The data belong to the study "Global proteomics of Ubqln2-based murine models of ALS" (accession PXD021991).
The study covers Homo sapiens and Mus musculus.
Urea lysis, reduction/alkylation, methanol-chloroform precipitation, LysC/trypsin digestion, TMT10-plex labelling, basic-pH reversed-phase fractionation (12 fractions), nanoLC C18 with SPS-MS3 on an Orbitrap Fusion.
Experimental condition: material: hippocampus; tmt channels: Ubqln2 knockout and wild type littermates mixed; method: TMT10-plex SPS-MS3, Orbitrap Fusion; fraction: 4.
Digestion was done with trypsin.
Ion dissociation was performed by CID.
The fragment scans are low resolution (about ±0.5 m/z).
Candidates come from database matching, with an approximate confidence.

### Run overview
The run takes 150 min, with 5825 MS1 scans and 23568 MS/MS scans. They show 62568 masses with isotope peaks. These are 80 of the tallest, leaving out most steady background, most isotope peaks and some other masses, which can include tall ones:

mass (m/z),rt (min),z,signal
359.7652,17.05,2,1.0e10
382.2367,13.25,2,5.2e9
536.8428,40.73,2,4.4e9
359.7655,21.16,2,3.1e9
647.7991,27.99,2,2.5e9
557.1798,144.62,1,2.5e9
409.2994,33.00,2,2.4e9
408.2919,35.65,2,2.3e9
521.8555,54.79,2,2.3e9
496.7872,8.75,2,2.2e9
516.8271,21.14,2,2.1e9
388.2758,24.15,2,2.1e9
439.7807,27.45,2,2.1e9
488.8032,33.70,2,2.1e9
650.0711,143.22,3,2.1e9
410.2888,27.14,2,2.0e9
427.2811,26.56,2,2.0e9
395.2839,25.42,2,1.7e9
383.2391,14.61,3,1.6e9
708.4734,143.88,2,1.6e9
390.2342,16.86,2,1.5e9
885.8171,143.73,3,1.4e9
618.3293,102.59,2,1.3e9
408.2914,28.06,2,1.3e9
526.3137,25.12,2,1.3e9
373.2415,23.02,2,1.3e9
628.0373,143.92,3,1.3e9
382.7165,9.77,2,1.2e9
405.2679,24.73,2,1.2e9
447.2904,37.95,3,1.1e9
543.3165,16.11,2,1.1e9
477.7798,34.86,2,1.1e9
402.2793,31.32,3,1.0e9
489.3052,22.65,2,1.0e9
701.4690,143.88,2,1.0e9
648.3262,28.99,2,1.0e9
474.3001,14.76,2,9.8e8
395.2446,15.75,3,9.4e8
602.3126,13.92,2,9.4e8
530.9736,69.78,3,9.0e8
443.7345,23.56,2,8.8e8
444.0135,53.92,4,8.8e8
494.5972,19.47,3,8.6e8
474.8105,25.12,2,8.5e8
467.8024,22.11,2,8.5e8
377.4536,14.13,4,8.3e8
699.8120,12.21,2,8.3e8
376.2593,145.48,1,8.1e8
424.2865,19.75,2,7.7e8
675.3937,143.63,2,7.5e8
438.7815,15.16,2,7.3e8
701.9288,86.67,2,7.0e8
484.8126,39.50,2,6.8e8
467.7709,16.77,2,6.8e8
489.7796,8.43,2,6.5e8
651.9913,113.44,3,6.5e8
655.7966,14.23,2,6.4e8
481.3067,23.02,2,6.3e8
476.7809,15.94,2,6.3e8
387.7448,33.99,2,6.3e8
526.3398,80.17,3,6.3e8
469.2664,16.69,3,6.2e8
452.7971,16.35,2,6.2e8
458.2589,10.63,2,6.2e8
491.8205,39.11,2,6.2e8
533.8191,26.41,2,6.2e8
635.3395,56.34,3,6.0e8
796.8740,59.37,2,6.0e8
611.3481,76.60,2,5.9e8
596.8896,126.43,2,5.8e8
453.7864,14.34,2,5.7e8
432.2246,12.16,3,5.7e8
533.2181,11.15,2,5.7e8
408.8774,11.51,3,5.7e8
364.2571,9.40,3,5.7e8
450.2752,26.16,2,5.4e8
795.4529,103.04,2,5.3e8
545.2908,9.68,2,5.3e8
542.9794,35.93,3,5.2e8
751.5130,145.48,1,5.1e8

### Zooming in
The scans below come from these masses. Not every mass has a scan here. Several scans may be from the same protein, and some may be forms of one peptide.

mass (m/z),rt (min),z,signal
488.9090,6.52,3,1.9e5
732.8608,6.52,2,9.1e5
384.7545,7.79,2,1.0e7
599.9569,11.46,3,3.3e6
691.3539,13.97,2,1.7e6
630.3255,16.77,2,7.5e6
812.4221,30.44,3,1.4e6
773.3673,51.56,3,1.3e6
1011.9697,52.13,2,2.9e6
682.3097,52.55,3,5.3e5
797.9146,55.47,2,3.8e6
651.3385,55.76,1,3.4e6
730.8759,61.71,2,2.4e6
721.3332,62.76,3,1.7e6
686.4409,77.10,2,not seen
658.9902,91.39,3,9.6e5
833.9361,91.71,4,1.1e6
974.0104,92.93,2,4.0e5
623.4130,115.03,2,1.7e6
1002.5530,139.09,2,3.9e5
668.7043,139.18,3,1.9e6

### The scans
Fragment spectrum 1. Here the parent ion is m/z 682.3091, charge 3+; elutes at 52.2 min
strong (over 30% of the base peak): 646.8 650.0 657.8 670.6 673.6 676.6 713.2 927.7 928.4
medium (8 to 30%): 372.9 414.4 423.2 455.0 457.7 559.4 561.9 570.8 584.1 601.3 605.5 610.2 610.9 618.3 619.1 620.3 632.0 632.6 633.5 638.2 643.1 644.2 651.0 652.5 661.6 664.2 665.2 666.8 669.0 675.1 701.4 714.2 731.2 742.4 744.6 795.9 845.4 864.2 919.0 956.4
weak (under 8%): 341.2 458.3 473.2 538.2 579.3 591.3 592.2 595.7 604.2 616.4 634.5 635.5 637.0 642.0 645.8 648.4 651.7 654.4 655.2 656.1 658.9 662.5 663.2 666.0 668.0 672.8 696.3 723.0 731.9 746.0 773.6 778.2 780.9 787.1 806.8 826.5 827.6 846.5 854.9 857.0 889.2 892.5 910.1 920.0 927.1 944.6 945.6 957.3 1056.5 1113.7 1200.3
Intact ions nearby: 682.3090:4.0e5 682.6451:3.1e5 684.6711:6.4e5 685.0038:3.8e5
Rank 1: unidentified

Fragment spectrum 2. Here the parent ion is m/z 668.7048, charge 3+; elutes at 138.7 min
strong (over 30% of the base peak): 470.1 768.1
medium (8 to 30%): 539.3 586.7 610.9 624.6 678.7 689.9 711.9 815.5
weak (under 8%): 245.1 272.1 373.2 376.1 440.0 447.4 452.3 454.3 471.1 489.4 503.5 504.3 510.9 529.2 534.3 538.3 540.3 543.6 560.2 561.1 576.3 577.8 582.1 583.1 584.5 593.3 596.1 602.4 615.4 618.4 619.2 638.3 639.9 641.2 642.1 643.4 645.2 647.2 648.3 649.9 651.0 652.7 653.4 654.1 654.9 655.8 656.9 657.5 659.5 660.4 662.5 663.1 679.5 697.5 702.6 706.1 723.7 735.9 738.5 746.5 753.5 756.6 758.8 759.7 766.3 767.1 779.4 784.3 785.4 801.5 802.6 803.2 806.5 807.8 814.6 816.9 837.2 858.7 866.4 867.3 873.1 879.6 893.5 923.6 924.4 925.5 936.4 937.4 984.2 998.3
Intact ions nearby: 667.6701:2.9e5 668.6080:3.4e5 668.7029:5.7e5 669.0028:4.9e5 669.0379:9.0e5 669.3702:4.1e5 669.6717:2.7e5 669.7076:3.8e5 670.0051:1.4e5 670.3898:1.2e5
Rank 1: (tmt)-DPSPGPLIDVSNIPTPR 90%
Annotated peaks:
m/z 272.1: y2
m/z 373.2: y3
m/z 452.3: y4-H2O
m/z 470.1: y4
m/z 471.1: y4 13C
m/z 529.2: b3
m/z 610.9: b10++
m/z 689.9: y13++
m/z 697.5: y6
m/z 711.9: b12++
m/z 768.1: b13++
m/z 784.3: y7

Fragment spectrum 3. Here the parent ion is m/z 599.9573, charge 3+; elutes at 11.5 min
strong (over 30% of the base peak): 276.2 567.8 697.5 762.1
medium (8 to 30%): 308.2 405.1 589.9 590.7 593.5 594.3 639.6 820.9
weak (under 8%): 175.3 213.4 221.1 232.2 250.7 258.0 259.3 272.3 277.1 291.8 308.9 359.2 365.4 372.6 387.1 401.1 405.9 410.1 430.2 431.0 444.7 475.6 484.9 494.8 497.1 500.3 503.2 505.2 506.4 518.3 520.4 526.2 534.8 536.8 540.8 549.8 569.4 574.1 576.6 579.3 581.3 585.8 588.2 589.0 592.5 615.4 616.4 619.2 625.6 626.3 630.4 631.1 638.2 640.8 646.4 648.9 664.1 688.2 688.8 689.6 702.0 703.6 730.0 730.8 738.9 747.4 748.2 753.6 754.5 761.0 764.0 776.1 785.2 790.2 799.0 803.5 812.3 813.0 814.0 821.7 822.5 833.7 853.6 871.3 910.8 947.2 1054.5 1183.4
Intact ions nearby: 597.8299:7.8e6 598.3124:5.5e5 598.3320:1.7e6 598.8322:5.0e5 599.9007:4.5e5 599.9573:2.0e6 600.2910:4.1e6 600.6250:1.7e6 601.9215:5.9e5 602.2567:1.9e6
Rank 1: (tmt)-NRDEGSYQVDETR 99%
Annotated peaks:
m/z 250.7: b2++
m/z 276.2: y2
m/z 308.2: b3++
m/z 387.1: y3-H2O
m/z 405.1: y3
m/z 405.9: y3 13C
m/z 444.7: b6++
m/z 503.2: y4-NH3
m/z 520.4: y4
m/z 590.7: b8++
m/z 615.4: b3
m/z 616.4: b3 13C
m/z 619.2: y5
m/z 639.6: b9++
m/z 697.5: b10++
m/z 747.4: y6
m/z 762.1: b11++
m/z 1054.5: y9
m/z 1183.4: y10

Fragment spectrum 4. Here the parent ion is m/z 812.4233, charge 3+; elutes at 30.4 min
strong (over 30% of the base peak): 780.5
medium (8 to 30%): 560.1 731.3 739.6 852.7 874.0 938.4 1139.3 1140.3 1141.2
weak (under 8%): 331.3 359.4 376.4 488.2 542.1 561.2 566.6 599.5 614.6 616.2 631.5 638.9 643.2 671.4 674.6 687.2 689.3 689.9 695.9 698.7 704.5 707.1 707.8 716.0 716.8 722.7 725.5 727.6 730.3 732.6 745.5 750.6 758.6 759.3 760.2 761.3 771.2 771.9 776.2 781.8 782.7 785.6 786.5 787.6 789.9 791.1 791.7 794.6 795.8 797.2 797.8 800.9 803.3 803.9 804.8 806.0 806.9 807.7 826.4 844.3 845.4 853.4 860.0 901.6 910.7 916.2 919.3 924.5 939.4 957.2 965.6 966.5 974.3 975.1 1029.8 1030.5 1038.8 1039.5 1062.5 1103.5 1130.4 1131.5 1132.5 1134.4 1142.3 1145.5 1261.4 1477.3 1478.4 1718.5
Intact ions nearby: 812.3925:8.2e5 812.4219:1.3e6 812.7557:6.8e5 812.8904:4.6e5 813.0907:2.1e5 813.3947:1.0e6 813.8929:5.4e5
Rank 1: (tmt)-EEQDNEANK(tmt)TEEPSK(tmt) 99%
Annotated peaks:
m/z 488.2: b2
m/z 560.1: y3
m/z 561.2: y3 13C
m/z 689.3: y4
m/z 695.9: y8++
m/z 731.3: y9++ or b4
m/z 852.7: y11++
m/z 874.0: b11++
m/z 910.7: y12++
m/z 919.3: y6
m/z 938.4: b12++
m/z 974.3: b6
m/z 975.1: b6 13C

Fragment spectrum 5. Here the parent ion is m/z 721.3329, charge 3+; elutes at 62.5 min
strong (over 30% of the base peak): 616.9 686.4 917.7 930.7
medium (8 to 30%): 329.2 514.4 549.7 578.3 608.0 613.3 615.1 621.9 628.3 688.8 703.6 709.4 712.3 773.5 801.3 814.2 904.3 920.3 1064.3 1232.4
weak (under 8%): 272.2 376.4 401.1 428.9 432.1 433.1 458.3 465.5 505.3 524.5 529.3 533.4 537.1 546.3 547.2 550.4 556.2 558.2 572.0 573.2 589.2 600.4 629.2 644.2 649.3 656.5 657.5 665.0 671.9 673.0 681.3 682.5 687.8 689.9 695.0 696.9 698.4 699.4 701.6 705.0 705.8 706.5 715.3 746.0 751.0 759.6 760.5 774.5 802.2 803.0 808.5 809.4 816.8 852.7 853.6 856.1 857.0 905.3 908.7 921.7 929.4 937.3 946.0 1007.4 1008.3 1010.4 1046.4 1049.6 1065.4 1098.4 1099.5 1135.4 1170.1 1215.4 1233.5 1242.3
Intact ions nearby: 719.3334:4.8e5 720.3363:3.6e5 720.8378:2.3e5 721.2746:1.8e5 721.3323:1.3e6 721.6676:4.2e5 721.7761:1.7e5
Rank 1: (tmt)-VDGGGGEEPAGSFEDAEGPR 99%
Annotated peaks:
m/z 329.2: y3 or b1
m/z 514.4: b9++
m/z 529.3: y5
m/z 549.7: b10++
m/z 558.2: b4
m/z 578.3: b11++
m/z 608.0: y12-H2O++
m/z 615.1: b5
m/z 616.9: y12++
m/z 621.9: b12++
m/z 644.2: y6
m/z 686.4: b13-H2O++
m/z 773.5: y7 or a7
m/z 801.3: b7
m/z 802.2: b7 13C
m/z 917.7: y19++ or b17++
m/z 920.3: y8
m/z 930.7: b8
m/z 1007.4: y9
m/z 1064.3: y10
m/z 1065.4: y10 13C
m/z 1098.4: b10
m/z 1099.5: b10 13C
m/z 1135.4: y11
m/z 1232.4: y12
m/z 1233.5: y12 13C

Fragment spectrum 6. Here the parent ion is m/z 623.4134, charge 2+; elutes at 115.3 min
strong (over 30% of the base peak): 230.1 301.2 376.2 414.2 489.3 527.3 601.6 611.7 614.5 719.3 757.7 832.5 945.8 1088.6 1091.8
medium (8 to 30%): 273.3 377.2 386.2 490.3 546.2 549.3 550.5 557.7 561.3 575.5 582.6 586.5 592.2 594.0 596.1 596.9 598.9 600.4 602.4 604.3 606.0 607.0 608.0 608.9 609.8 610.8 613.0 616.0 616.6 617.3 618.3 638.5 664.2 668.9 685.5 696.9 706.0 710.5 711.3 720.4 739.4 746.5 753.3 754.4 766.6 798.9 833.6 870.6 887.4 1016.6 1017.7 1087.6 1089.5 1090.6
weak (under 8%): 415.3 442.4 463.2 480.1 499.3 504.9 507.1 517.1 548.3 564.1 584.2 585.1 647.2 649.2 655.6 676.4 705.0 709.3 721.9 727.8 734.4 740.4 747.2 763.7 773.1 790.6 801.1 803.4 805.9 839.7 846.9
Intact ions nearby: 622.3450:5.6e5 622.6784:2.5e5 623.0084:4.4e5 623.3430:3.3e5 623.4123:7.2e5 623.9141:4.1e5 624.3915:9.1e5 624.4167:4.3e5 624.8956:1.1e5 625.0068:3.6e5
Rank 1: (tmt)-AILTELK(tmt) 99%
Annotated peaks:
m/z 273.3: a1
m/z 301.2: b1
m/z 376.2: y1
m/z 377.2: y1 13C
m/z 386.2: a2
m/z 414.2: b2
m/z 415.3: b2 13C
m/z 489.3: y2
m/z 490.3: y2 13C
m/z 499.3: a3
m/z 527.3: b3
m/z 600.4: y3-H2O or a4
m/z 614.5: p-H2O++
m/z 719.3: y4
m/z 720.4: y4 13C
m/z 739.4: b5-H2O
m/z 740.4: b5-H2O 13C
m/z 832.5: y5
m/z 833.6: y5 13C
m/z 870.6: b6
m/z 945.8: y6

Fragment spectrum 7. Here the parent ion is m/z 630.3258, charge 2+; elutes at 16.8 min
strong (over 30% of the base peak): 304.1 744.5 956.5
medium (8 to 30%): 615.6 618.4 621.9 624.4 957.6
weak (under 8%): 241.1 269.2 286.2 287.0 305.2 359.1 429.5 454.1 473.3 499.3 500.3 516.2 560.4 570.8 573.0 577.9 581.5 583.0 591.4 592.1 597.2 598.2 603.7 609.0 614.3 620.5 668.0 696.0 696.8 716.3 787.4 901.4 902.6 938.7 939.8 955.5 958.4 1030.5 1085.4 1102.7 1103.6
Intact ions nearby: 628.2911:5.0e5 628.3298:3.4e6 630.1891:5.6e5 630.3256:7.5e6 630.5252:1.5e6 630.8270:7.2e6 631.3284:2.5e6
Rank 1: (tmt)-ENSAIPDER 98%
Annotated peaks:
m/z 286.2: y2-H2O
m/z 287.0: y2-NH3
m/z 304.1: y2
m/z 359.1: b1
m/z 499.3: y4-NH3
m/z 516.2: y4
m/z 560.4: b3
m/z 744.5: b5
m/z 956.5: b7
m/z 957.6: b7 13C
m/z 1085.4: b8

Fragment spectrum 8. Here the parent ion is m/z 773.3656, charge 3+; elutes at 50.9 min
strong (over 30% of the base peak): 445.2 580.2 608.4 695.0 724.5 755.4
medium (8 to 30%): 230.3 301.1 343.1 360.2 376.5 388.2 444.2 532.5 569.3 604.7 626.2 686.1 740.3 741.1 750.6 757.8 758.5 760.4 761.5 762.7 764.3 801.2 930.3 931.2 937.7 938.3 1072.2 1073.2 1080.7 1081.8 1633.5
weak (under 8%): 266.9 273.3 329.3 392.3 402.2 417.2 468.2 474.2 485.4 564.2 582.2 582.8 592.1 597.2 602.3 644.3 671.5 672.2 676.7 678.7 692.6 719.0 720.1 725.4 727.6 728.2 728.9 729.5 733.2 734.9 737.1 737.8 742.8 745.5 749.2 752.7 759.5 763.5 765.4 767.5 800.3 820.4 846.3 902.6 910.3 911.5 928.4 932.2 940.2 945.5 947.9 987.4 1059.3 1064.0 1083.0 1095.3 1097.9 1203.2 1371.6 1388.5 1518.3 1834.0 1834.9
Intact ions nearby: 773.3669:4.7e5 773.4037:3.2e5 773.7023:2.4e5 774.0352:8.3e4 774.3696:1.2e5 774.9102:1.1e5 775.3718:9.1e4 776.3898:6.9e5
Relative to scan 5, this peptide measures about 156.10 Da heavier. Shared peaks include that scan's b7 and b8. Shifted by that mass: scan 5's y6 to 800.3 (y7 here), y12 to 1388.5 (y13 here).
Rank 1: (tmt)-VDGGGGEEPAGSFEDAEGPRR 99%
Annotated peaks:
m/z 301.1: a1
m/z 329.3: b1
m/z 343.1: y6++
m/z 444.2: b2
m/z 468.2: y4-NH3
m/z 485.4: y4
m/z 569.3: b11-H2O++
m/z 582.2: y10++
m/z 672.2: b6
m/z 695.0: y13++ or b13++
m/z 800.3: y7
m/z 801.2: b7
m/z 930.3: b8
m/z 931.2: b8 13C
m/z 937.7: y19++
m/z 1072.2: b20++
m/z 1388.5: y13
m/z 1633.5: b15

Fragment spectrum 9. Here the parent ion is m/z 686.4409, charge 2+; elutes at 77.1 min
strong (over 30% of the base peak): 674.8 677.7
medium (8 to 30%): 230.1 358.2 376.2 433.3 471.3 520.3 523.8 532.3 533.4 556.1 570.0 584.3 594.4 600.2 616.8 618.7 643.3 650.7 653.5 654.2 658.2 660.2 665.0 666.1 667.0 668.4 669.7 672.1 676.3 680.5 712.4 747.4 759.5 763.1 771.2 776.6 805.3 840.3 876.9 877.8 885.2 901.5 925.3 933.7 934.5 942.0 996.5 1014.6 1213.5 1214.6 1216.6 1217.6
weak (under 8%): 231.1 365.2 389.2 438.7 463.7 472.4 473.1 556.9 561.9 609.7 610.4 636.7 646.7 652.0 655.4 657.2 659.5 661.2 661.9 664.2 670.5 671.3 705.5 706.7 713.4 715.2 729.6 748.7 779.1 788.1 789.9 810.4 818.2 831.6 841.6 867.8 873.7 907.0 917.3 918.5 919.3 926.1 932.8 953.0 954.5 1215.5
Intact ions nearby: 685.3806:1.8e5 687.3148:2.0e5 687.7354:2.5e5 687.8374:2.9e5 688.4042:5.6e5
Rank 1: (tmt)-QLIQQVGK(tmt) 99%
Annotated peaks:
m/z 358.2: b1 or y1-H2O
m/z 376.2: y1
m/z 433.3: y2
m/z 471.3: b2
m/z 472.4: b2 13C
m/z 532.3: y3
m/z 533.4: y3 13C
m/z 584.3: b3
m/z 643.3: y4-NH3
m/z 677.7: p-H2O++
m/z 712.4: b4
m/z 713.4: b4 13C
m/z 840.3: b5
m/z 901.5: y6
m/z 1014.6: y7

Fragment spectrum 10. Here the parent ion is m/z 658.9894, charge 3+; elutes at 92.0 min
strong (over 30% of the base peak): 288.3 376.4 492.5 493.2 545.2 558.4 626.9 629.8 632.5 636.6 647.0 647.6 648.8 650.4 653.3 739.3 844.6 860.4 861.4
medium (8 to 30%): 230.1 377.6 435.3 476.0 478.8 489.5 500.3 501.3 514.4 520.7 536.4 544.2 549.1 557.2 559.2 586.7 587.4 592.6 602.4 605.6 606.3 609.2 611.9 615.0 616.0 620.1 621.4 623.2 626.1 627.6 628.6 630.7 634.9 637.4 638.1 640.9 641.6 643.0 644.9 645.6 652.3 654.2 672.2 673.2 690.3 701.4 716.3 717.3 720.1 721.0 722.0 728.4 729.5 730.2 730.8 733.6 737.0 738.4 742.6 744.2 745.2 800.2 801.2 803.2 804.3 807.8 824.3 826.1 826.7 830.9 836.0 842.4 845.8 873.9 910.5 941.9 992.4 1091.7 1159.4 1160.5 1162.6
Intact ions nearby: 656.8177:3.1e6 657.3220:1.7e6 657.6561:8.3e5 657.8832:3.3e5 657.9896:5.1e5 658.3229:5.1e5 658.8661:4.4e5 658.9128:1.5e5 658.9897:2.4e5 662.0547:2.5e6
Rank 1: (tmt)-FHLDQNMGSSEPDLR 99%
Annotated peaks:
m/z 288.3: y2
m/z 493.2: b6++
m/z 500.3: y4
m/z 514.4: b2
m/z 558.4: b7++
m/z 586.7: b8++
m/z 653.3: p-H2O+++
m/z 716.3: y6
m/z 738.4: b11++
m/z 844.6: b13++
m/z 860.4: y8

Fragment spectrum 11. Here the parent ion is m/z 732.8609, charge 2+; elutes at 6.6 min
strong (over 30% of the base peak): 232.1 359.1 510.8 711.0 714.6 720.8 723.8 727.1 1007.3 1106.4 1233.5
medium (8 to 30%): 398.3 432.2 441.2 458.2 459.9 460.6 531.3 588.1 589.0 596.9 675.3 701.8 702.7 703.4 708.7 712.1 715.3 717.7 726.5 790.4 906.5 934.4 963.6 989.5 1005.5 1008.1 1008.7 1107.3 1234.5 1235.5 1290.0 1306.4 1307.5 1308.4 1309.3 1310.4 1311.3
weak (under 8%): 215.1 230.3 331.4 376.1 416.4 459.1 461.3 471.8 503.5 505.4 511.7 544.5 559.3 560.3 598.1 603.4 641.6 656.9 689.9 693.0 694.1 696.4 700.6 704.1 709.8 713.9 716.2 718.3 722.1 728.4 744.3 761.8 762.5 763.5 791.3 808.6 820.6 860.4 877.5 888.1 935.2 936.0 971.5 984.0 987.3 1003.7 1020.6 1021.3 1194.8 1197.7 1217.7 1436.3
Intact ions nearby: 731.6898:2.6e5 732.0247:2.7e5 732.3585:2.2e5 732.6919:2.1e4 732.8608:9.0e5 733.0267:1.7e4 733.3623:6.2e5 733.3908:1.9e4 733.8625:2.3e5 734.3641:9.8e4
Rank 1: (tmt)-ETAGSSGSTPEGR 99%
Annotated peaks:
m/z 215.1: y2-NH3
m/z 232.1: y2
m/z 359.1: b1
m/z 432.2: a2
m/z 441.2: y4-NH3
m/z 458.2: y4
m/z 459.1: y4 13C
m/z 531.3: b3
m/z 559.3: y5
m/z 588.1: b4
m/z 589.0: b4 13C
m/z 675.3: b5
m/z 703.4: y7
m/z 723.8: p-H2O++
m/z 744.3: b6-H2O
m/z 762.5: b6
m/z 790.4: y8
m/z 791.3: y8 13C
m/z 860.4: y9-NH3
m/z 877.5: y9
m/z 906.5: b8
m/z 934.4: y10
m/z 935.2: y10 13C
m/z 989.5: b9-H2O
m/z 1005.5: y11
m/z 1007.3: b9
m/z 1008.1: b9 13C
m/z 1106.4: y12
m/z 1107.3: y12 13C
m/z 1233.5: b11
m/z 1234.5: b11 13C

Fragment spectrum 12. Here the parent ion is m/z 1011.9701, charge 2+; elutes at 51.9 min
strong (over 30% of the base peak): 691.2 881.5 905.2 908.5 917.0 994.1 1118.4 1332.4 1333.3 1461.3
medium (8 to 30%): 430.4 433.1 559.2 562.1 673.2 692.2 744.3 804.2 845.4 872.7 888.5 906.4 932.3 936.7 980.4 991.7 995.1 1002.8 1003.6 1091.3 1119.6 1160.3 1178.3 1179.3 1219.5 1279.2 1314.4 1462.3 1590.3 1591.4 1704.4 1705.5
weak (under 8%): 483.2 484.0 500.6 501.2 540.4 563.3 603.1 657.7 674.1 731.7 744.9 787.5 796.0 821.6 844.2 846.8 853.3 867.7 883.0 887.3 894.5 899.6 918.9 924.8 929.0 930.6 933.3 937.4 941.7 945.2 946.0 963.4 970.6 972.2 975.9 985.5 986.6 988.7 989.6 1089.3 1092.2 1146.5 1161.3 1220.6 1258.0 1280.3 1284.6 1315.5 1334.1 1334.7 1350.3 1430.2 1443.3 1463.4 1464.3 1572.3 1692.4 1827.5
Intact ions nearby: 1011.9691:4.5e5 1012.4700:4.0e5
Rank 1: (tmt)-TVENATSGETLEENGAGD 99%
Annotated peaks:
m/z 430.4: b2
m/z 433.1: y5
m/z 559.2: b3
m/z 562.1: y6
m/z 673.2: b4
m/z 691.2: y7
m/z 692.2: y7 13C
m/z 744.3: b5
m/z 804.2: y8
m/z 845.4: b6
m/z 887.3: y9-H2O
m/z 905.2: y9
m/z 906.4: y9 13C
m/z 932.3: b7
m/z 933.3: b7 13C
m/z 972.2: b8-NH3
m/z 1002.8: p-H2O++
m/z 1091.3: y11
m/z 1092.2: y11 13C
m/z 1118.4: b9
m/z 1119.6: b9 13C
m/z 1160.3: y12-H2O
m/z 1178.3: y12
m/z 1179.3: y12 13C
m/z 1219.5: b10
m/z 1220.6: b10 13C
m/z 1279.2: y13
m/z 1280.3: y13 13C
m/z 1314.4: b11-H2O
m/z 1332.4: b11
m/z 1333.3: b11 13C
m/z 1461.3: b12
m/z 1462.3: b12 13C
m/z 1704.4: b14
m/z 1705.5: b14 13C

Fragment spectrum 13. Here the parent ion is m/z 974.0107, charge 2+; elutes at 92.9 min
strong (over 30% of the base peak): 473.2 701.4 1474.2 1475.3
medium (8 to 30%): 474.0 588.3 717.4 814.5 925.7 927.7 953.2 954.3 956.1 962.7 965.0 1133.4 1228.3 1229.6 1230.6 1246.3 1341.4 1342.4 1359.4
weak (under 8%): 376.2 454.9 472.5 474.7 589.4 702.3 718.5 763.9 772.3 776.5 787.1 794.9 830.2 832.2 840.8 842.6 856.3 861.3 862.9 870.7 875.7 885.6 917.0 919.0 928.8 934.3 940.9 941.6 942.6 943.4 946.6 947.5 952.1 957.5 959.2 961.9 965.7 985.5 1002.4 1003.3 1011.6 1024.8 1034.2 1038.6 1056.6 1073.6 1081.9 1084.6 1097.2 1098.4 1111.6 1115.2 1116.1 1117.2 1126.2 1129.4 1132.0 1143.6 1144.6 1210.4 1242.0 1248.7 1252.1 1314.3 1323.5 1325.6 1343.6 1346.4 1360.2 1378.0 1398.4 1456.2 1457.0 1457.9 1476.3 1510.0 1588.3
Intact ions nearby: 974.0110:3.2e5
Rank 1: TGTVNEDSSEIILDPK(tmt) 99%
Annotated peaks:
m/z 376.2: y1
m/z 473.2: y2 or b5
m/z 588.3: y3
m/z 589.4: y3 13C
m/z 701.4: y4
m/z 702.3: y4 13C
m/z 717.4: b7
m/z 718.5: b7 13C
m/z 814.5: y5
m/z 927.7: y6
m/z 928.8: y6 13C
m/z 965.0: p-H2O++
m/z 1002.4: b10-H2O
m/z 1038.6: y7-H2O
m/z 1056.6: y7
m/z 1133.4: b11
m/z 1143.6: y8
m/z 1144.6: y8 13C
m/z 1228.3: b12-H2O
m/z 1229.6: b12-NH3
m/z 1230.6: y9
m/z 1246.3: b12
m/z 1341.4: b13-H2O
m/z 1342.4: b13-H2O 13C
m/z 1359.4: b13
m/z 1360.2: b13 13C

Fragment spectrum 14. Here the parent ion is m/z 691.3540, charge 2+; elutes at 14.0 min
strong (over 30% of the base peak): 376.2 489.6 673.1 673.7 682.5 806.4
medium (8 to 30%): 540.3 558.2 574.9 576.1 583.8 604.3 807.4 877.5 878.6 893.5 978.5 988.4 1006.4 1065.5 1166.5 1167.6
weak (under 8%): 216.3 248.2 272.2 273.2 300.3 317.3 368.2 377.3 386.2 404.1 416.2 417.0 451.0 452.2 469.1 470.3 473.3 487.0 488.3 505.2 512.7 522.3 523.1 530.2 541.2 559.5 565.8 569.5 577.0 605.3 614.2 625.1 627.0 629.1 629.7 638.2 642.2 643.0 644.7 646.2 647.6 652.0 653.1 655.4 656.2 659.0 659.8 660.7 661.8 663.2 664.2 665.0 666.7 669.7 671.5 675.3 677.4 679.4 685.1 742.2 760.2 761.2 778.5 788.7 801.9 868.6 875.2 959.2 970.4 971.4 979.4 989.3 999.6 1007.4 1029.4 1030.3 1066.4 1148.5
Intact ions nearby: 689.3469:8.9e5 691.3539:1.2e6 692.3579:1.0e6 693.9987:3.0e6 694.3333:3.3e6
Rank 1: SQTSTADSDLK(tmt) 98%
Annotated peaks:
m/z 376.2: y1
m/z 377.3: y1 13C
m/z 386.2: b4-H2O
m/z 489.6: y7++ or y2
m/z 505.2: b5
m/z 558.2: b6-H2O
m/z 574.9: y9-H2O++
m/z 576.1: b6
m/z 577.0: b6 13C
m/z 583.8: y9++
m/z 604.3: y3
m/z 605.3: y3 13C
m/z 682.5: p-H2O++
m/z 778.5: b8
m/z 806.4: y5
m/z 807.4: y5 13C
m/z 877.5: y6
m/z 878.6: y6 13C
m/z 893.5: b9
m/z 978.5: y7
m/z 979.4: y7 13C
m/z 988.4: b10-H2O
m/z 1006.4: b10
m/z 1007.4: b10 13C
m/z 1065.5: y8
m/z 1066.4: y8 13C
m/z 1166.5: y9
m/z 1167.6: y9 13C

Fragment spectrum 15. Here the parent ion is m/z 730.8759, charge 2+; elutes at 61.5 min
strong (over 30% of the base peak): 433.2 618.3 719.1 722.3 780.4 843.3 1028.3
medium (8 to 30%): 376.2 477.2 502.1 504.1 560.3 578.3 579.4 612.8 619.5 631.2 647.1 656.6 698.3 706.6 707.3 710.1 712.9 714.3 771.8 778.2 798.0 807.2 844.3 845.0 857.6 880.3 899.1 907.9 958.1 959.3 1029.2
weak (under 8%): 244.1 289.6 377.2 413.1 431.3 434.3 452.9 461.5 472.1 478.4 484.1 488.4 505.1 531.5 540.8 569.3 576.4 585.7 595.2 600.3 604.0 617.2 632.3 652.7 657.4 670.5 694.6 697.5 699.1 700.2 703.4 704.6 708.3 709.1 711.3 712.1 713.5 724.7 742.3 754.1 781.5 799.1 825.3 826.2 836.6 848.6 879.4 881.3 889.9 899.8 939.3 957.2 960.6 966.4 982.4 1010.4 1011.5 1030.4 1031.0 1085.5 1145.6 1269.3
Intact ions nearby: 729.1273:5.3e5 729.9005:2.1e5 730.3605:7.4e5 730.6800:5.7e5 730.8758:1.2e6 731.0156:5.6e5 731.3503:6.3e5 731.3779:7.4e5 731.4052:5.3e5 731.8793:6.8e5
Rank 1: DEADADLINAGK(tmt) 99%
Annotated peaks:
m/z 376.2: y1
m/z 377.2: y1 13C
m/z 413.1: b4-H2O
m/z 433.2: y2
m/z 434.3: y2 13C
m/z 484.1: b5-H2O
m/z 502.1: b5
m/z 504.1: y3
m/z 505.1: y3 13C
m/z 617.2: b6
m/z 618.3: y4
m/z 714.3: y5-NH3
m/z 825.3: b8-H2O
m/z 843.3: b8
m/z 939.3: b9-H2O
m/z 957.2: b9
m/z 959.3: y7
m/z 1010.4: b10-H2O
m/z 1011.5: b10-NH3
m/z 1028.3: b10
m/z 1029.2: b10 13C
m/z 1085.5: b11
m/z 1145.6: y9

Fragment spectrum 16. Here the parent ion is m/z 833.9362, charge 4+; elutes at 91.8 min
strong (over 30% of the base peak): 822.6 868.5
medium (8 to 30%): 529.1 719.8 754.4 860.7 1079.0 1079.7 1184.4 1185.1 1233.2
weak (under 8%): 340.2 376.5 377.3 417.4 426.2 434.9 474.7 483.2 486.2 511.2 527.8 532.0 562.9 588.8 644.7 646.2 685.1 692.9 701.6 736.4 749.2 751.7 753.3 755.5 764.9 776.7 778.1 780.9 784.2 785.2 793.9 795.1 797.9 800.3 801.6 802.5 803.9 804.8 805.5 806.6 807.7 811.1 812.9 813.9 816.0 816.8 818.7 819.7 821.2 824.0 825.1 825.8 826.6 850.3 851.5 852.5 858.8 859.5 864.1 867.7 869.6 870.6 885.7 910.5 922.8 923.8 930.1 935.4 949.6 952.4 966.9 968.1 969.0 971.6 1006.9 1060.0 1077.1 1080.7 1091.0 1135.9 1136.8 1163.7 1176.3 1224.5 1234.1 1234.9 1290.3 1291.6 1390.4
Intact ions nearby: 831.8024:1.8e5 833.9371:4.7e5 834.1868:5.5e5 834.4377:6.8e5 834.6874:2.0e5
Rank 1: (tmt)-TPTPQNPPNPQSQQSTLYRPPSSLAPGSR 99%
Annotated peaks:
m/z 529.1: b3
m/z 562.9: y11++
m/z 719.8: y20+++
m/z 754.4: b5
m/z 755.5: b5 13C
m/z 795.1: y15++
m/z 822.6: y23+++
m/z 851.5: b6-NH3
m/z 852.5: b6-NH3 13C
m/z 860.7: y24+++
m/z 868.5: b6
m/z 869.6: b6 13C
m/z 1079.0: y20++
m/z 1184.4: y22++
m/z 1233.2: y23++
m/z 1290.3: y24++

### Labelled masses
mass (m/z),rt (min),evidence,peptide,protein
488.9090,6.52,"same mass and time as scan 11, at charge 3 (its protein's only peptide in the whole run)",(tmt)-ETAGSSGSTPEGR,Vipas39 (rests on one peptide)
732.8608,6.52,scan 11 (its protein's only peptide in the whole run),(tmt)-ETAGSSGSTPEGR,Vipas39 (rests on one peptide)
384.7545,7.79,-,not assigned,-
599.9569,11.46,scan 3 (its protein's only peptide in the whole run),(tmt)-NRDEGSYQVDETR,Nrxn3 (rests on one peptide)
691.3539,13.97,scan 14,SQTSTADSDLK(tmt),Mark3
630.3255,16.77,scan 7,(tmt)-ENSAIPDER,Mark3
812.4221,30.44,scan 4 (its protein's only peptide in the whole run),(tmt)-EEQDNEANK(tmt)TEEPSK(tmt),Abcg2 (rests on one peptide)
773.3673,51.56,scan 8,(tmt)-VDGGGGEEPAGSFEDAEGPRR,Hcn1
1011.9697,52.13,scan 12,(tmt)-TVENATSGETLEENGAGD,Pa2g4
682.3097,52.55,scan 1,not assigned,-
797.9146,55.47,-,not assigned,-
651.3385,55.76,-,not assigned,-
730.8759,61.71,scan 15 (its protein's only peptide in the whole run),DEADADLINAGK(tmt),Oxct1 (rests on one peptide)
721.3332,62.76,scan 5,(tmt)-VDGGGGEEPAGSFEDAEGPR,Hcn1
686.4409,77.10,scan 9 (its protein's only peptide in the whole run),(tmt)-QLIQQVGK(tmt),Spg11 (rests on one peptide)
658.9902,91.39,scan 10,(tmt)-FHLDQNMGSSEPDLR,Wwc2
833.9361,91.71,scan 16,(tmt)-TPTPQNPPNPQSQQSTLYRPPSSLAPGSR,Sdk2
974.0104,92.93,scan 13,TGTVNEDSSEIILDPK(tmt),Hcn1
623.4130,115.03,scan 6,(tmt)-AILTELK(tmt),Wwc2
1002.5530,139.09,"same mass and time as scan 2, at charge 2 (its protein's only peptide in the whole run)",(tmt)-DPSPGPLIDVSNIPTPR,Exoc4 (rests on one peptide)
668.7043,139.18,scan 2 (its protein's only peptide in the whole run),(tmt)-DPSPGPLIDVSNIPTPR,Exoc4 (rests on one peptide)

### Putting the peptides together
- Scans 5, 8 and 13: 3 peptides of Potassium/sodium hyperpolarization-activated cyclic nucleotide-gated channel 1 (Hcn1, O88704). These scans cover residues 58-78 and 185-200 of its 910 residues.
- Scans 6 and 10: 2 peptides of Protein WWC2 (Wwc2, Q6NXJ0). These scans cover residues 220-226 and 253-267 of its 1187 residues.
- Scans 7 and 14: 2 peptides of MAP/microtubule affinity-regulating kinase 3 (Mark3, Q03141). These scans cover residues 436-446 and 527-535 of its 753 residues.